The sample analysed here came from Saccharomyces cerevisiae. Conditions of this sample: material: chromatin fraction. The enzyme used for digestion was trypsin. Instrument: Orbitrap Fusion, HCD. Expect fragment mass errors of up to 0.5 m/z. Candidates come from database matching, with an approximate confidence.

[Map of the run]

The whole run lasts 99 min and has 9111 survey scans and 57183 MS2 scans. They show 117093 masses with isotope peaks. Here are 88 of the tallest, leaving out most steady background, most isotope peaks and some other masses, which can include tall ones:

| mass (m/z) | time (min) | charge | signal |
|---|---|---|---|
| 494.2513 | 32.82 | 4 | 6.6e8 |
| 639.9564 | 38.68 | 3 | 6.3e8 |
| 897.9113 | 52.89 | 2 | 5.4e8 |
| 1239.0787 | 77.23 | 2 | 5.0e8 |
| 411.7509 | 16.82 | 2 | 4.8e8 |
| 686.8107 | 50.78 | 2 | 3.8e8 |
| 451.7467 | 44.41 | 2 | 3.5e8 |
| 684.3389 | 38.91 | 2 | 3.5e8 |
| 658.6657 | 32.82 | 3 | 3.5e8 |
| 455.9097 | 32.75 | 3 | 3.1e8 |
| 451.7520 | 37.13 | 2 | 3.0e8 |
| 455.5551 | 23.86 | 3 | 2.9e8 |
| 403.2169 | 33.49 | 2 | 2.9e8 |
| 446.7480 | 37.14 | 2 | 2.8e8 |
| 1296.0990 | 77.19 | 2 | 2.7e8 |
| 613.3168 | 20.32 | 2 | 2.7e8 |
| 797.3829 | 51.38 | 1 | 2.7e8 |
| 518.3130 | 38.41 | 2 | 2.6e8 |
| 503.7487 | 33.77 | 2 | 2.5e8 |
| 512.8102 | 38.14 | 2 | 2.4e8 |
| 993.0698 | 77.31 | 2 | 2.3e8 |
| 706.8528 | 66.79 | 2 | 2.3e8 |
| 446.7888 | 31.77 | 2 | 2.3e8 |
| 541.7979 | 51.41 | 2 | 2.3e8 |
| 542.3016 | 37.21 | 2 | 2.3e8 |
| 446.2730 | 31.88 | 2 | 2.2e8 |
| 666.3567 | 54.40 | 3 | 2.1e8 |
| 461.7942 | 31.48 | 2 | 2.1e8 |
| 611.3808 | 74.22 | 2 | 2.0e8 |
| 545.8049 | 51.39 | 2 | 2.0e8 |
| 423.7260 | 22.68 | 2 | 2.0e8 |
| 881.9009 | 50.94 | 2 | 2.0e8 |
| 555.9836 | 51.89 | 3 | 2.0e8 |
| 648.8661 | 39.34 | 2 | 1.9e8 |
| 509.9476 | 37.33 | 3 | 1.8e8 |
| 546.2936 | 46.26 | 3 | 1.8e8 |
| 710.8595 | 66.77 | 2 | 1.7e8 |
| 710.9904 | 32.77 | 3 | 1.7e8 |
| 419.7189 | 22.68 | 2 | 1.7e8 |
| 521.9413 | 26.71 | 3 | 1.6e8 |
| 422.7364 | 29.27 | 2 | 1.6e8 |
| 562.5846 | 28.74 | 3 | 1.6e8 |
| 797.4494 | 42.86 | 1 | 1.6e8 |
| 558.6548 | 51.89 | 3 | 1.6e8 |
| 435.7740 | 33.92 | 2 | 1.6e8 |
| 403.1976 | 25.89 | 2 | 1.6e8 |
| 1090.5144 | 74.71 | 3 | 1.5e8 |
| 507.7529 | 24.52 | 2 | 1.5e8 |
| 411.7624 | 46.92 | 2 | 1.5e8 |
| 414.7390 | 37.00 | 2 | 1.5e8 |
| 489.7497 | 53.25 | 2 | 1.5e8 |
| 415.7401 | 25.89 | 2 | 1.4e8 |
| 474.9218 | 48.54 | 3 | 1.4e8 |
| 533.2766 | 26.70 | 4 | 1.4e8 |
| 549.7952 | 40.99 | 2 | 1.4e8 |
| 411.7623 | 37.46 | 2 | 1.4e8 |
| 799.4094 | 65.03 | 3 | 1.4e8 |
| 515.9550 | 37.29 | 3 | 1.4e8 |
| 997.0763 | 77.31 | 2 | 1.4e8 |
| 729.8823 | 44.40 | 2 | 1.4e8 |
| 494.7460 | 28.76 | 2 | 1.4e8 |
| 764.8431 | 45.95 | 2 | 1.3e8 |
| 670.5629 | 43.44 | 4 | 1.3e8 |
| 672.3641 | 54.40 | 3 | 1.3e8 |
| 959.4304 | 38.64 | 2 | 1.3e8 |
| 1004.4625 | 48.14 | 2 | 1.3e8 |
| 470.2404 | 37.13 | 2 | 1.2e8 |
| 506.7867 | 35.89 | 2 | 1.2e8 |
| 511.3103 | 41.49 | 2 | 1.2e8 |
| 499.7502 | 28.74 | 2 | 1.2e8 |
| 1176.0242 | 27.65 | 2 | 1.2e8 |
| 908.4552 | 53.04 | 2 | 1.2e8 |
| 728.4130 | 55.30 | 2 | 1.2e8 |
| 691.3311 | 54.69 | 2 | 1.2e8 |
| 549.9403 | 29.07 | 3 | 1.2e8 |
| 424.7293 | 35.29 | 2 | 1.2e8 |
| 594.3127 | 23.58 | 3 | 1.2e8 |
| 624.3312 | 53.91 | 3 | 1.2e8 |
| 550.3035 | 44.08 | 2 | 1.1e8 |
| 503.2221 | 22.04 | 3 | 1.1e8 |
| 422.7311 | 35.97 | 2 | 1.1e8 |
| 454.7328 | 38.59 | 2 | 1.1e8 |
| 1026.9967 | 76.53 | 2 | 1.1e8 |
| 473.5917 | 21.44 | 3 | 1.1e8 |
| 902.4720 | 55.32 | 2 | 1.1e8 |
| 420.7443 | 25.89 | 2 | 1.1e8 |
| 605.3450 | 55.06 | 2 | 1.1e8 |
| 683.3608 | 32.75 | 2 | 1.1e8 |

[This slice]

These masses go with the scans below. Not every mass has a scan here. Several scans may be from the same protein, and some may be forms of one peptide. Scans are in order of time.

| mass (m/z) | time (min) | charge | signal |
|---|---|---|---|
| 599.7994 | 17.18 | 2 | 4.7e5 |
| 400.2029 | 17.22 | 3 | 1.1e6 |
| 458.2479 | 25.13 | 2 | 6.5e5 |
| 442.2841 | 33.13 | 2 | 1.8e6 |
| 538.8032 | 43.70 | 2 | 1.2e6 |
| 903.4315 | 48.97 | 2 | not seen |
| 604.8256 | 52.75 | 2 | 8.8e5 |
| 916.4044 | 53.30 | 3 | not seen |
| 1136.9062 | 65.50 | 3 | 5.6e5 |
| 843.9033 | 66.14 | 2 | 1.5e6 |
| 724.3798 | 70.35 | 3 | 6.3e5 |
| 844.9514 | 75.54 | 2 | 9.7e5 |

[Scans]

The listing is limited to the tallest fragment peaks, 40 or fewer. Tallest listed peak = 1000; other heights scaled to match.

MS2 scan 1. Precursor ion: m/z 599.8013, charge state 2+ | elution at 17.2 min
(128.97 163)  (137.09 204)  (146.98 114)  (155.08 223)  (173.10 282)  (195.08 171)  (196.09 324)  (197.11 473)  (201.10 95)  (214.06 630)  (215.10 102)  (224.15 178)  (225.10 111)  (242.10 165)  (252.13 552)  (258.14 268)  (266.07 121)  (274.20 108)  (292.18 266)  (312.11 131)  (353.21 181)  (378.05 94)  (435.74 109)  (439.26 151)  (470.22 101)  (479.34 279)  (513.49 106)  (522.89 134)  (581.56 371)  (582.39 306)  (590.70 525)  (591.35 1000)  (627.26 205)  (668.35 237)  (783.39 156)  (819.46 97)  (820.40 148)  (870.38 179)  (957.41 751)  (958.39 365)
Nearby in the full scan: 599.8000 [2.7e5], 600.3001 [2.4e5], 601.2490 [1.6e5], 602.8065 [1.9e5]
Peak identities: 155.08: y1 +K(+8), 292.18: y2 +H, 439.26: y3 +F, 668.35: y5 +TQ, 783.39: y6 +D, 870.38: y7 +S, 435.74: y7(2+), 957.41: y8 +S, 479.34: y8(2+), 242.10: b2 +QI, 522.89: b9(2+), 137.09: y1-H2O, 274.20: y2-H2O, 224.15: b2-H2O, 312.11: b3-NH3, 214.06: a2, 590.70: parent-H2O(2+), 958.39: y8 M+1
Rank 1: QISSDTQFHK(+8) (very high, 99%)

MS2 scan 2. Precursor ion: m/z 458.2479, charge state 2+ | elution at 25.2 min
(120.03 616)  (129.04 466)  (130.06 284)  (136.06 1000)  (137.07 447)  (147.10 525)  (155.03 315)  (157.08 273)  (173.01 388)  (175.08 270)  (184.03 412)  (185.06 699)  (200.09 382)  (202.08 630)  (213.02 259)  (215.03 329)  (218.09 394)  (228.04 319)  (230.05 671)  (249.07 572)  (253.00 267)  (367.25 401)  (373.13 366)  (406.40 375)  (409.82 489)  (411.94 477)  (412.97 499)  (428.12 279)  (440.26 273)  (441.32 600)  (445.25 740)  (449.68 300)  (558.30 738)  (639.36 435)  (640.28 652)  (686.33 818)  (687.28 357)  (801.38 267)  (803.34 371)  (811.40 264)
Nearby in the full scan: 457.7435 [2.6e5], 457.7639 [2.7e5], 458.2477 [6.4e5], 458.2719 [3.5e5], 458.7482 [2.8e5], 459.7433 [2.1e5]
Peak identities: 147.10: y1 +K, 218.09: y2 +A, 445.25: y4 +NL, 558.30: y5 +I, 686.33: y7 +GA, 801.38: y8 +D, 230.05: b2 +ND, 129.04: y1-H2O, 200.09: y2-H2O, 428.12: y4-NH3, 213.02: b2-NH3, 202.08: a2, 687.28: y7 M+1
Rank 1: NDGAINLAK (very high, 99%)

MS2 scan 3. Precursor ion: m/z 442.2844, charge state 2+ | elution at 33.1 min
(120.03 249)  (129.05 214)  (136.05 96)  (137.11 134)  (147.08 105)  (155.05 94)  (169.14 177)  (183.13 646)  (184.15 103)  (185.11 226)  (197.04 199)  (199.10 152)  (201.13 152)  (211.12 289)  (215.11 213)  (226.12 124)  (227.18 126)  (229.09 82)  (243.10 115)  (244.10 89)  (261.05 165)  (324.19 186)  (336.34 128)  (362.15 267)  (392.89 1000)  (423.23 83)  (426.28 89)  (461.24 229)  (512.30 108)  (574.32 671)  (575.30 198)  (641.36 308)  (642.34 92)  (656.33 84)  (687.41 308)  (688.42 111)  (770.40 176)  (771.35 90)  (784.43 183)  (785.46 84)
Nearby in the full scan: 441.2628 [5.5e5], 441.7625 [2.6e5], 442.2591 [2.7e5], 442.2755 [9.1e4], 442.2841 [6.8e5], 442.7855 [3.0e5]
Peak identities: 147.08: y1 +K, 261.05: y2 +N, 362.15: y3 +T, 461.24: y4 +V, 574.32: y5 +L, 687.41: y6 +I, 784.43: y7 +P, 392.89: y7(2+), 197.04: b2 +VP, 423.23: b4 +IL, 129.05: y1-H2O, 243.10: y2-H2O, 169.14: a2, 575.30: y5 M+1, 688.42: y6 M+1, 785.46: y7 M+1
Rank 1: VPILVTNK (very high, 99%)

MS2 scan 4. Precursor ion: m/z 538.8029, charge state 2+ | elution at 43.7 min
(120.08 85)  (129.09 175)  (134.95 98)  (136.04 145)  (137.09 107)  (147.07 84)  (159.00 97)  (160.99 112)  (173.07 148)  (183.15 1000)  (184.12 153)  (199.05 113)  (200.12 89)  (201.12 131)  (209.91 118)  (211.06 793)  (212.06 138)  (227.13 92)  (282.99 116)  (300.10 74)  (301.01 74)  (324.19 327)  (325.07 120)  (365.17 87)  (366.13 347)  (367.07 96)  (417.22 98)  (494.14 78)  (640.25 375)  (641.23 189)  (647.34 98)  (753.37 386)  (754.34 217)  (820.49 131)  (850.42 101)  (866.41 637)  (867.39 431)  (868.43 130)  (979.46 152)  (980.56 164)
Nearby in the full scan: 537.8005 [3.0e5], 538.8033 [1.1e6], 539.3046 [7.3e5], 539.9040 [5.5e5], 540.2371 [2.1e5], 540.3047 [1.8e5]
Peak identities: 147.07: y1 +K, 640.25: y6, 753.37: y7 +L, 866.41: y8 +L, 979.46: y9 +L, 211.06: b2 +PL, 324.19: b3 +L, 129.09: y1-H2O, 183.15: a2, 136.04: imm Y, 641.23: y6 M+1, 754.34: y7 M+1, 867.39: y8 M+1
Rank 1: PLLLTGGYDK (very high, 99%)

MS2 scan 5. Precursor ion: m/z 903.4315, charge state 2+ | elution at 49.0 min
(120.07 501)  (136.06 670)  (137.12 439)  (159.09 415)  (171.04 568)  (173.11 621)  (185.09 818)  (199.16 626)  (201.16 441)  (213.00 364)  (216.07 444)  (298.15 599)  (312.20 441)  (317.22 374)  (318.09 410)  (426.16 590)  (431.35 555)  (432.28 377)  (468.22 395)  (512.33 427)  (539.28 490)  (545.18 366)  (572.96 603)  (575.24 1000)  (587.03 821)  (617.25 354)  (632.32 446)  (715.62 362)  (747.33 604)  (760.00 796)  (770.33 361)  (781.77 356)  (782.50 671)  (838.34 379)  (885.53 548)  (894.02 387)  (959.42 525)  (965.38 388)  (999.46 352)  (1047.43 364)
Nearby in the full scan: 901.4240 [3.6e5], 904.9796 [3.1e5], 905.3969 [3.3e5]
Peak identities: none made
Rank 1: not identified

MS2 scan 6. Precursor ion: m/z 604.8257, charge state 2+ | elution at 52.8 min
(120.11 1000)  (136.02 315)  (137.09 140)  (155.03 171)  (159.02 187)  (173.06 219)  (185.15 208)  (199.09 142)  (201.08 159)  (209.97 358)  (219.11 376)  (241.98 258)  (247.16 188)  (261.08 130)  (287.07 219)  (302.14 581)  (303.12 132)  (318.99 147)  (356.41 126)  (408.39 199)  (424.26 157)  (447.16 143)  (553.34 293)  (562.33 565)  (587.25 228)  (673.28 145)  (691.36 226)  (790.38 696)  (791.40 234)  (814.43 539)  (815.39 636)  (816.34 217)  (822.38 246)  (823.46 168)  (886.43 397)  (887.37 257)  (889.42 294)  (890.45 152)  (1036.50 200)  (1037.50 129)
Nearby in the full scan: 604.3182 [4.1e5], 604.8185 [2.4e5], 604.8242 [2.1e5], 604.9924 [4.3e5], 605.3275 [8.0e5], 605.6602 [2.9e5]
Peak identities: 302.14: y2 +FK(+8), 562.33: y4 +PY, 691.36: y5 +E, 790.38: y6 +V, 173.06: b2 +AT, 447.16: y3-H2O, 673.28: y5-H2O, 155.03: b2-H2O or y1, 889.42: y7 or b8-H2O, 1036.50: y8 or b9-H2O, 120.11: imm F, 136.02: imm Y, 791.40: y6 M+1
Rank 1: ATFVVEPYFK(+8) (very high, 99%)

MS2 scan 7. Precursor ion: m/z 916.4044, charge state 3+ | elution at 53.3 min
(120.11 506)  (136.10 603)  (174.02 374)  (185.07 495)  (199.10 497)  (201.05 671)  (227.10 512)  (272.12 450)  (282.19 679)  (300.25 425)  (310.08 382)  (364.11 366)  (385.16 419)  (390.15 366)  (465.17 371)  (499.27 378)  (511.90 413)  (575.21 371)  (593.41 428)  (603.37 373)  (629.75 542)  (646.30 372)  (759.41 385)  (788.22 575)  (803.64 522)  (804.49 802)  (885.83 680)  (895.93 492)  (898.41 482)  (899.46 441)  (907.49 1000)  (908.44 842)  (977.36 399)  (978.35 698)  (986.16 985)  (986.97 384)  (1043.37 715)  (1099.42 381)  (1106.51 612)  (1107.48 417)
Peak identities: none made
Rank 1: unassigned

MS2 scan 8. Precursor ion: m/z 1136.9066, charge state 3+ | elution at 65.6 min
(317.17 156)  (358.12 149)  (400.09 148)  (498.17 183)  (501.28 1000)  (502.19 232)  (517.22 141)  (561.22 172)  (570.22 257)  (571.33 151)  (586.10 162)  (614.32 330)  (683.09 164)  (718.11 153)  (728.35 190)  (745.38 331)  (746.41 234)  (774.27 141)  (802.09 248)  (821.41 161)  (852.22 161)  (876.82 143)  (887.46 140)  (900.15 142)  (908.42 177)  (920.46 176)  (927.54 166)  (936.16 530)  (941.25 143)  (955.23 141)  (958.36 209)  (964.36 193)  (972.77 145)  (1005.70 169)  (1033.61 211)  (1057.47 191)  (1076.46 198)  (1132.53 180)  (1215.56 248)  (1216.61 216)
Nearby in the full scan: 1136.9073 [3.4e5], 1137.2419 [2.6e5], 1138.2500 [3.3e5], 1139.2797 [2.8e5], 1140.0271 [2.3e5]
Peak identities: 317.17: y3 +GLK, 501.28: y5 +PS, 614.32: y6 +L, 728.35: y7 +N, 1076.46: y10 +SNF, 821.41: b6, 920.46: b7 +V, 1033.61: b8 +L, 517.22: b8(2+), 1132.53: b9 +V, 745.38: b12(2+) +DNQ, 802.09: b13(2+) +L, 908.42: b15(2+) +VL, 972.77: b16(2+) +E, 502.19: y5 M+1
Rank 1: FREPYQVLVDNQLVLEC(cam)NNSNFNLPSGLK via the M+1 peak (high, 85%)

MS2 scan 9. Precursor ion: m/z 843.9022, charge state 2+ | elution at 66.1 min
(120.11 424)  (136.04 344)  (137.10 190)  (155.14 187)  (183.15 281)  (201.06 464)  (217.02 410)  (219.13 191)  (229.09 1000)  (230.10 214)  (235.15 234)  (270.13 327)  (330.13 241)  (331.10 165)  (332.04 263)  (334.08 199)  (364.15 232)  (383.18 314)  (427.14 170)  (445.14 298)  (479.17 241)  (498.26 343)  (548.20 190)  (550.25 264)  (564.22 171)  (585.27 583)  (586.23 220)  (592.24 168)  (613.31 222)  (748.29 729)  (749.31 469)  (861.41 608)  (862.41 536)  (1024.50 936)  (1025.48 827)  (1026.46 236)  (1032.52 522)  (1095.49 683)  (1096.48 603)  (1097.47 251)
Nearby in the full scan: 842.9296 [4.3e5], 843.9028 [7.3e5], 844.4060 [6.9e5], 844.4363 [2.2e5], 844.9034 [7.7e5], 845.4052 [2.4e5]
Peak identities: 155.14: y1 +K(+8), 270.13: y2 +D, 383.18: y3 +L, 498.26: y4 +D, 585.27: y5 +S, 748.29: y6 +Y, 861.41: y7 +L, 1024.50: y8 +Y, 1095.49: y9 +A, 548.20: y9(2+), 229.09: b2 +LD, 330.13: b3 +T, 445.14: b4 +D, 592.24: b5 +F, 427.14: b4-H2O, 201.06: a2, 564.22: a5, 120.11: imm F, 136.04: imm Y, 586.23: y5 M+1, 1096.48: y9 M+1
Rank 1: LDTDFAYLYSDLDK(+8) (very high, 99%)

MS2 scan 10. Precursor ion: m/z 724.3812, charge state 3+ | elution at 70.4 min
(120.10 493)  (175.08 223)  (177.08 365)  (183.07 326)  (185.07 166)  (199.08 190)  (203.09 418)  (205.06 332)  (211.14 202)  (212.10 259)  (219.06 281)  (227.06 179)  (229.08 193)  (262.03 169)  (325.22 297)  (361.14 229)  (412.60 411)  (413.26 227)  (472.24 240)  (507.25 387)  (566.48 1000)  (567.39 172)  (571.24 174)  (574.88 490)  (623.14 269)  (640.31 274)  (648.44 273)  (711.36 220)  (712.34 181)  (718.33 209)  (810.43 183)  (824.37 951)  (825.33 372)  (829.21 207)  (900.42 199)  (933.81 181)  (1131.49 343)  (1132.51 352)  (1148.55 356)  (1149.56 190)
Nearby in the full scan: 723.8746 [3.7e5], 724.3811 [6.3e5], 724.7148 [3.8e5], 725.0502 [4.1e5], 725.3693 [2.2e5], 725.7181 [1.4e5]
Peak identities: 185.07: y1 +R(+10), 824.37: y6, 412.60: y6(2+), 1148.55: y9 +PNL, 574.88: y9(2+), 648.44: y10(2+) +F, 933.81: y15(2+), 205.06: b2 +GF, 177.08: a2, 718.33: parent-H2O(3+), 120.10: imm F, 825.33: y6 M+1, 1149.56: y9 M+1
Rank 1: GFTPINFVFPNLPLEHYR(+10) (high, 90%)

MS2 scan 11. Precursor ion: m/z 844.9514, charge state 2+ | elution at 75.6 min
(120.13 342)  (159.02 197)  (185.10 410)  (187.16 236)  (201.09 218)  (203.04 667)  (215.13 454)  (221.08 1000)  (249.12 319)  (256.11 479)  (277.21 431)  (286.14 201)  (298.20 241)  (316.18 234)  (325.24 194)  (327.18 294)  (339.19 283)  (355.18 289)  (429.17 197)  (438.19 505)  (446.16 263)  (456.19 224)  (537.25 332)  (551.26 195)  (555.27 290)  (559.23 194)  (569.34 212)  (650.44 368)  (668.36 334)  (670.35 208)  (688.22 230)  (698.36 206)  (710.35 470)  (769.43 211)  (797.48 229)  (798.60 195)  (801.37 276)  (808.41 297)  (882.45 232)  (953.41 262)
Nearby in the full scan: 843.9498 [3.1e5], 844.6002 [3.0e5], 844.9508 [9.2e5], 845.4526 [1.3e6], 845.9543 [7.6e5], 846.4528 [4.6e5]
Peak identities: 120.13: y1 +T, 221.08: y2 +T, 256.11: b3 +VGV, 355.18: b4 +V, 555.27: b6 +SI, 668.36: b7 +L, 797.48: b8 +E, 203.04: y2-H2O, 316.18: y3-H2O, 429.17: y4-H2O, 537.25: b6-H2O, 650.44: b7-H2O, 327.18: a4, 769.43: a8
Rank 1: VGVVSILEAGDSDILTT (high, 90%)

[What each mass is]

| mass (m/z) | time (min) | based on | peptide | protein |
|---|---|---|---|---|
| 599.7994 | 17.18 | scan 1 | QISSDTQFHK(+8) | ACP1 |
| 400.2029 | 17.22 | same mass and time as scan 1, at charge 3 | QISSDTQFHK(+8) | ACP1 |
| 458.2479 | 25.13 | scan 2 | NDGAINLAK | UTP23 |
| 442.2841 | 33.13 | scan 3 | VPILVTNK | UTP18 |
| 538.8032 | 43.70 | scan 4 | PLLLTGGYDK | UTP18 |
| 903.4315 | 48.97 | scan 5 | not assigned | - |
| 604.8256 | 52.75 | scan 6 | ATFVVEPYFK(+8) | CRG1 |
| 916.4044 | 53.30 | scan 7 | not assigned | - |
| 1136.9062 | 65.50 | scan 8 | FREPYQVLVDNQLVLEC(cam)NNSNFNLPSGLK via the M+1 peak | UTP23 |
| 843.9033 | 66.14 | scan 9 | LDTDFAYLYSDLDK(+8) | ERG11 |
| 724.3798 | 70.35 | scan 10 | GFTPINFVFPNLPLEHYR(+10) | ERG11 |
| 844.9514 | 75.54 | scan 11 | VGVVSILEAGDSDILTT | RPL30 |

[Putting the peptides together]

- Scans 2 and 8: 2 peptides of rRNA-processing protein UTP23 (UTP23, Q12339). These scans cover residues 22-50 and 74-82 of its 254 residues.
- Scans 3 and 4: 2 peptides of U3 small nucleolar RNA-associated protein 18 (UTP18, P40362). These scans cover residues 135-142 and 261-270 of its 594 residues.
- Scans 9 and 10: 2 peptides of Lanosterol 14-alpha demethylase CYP51 (ERG11, P10614). These scans cover residues 221-252 of its 530 residues.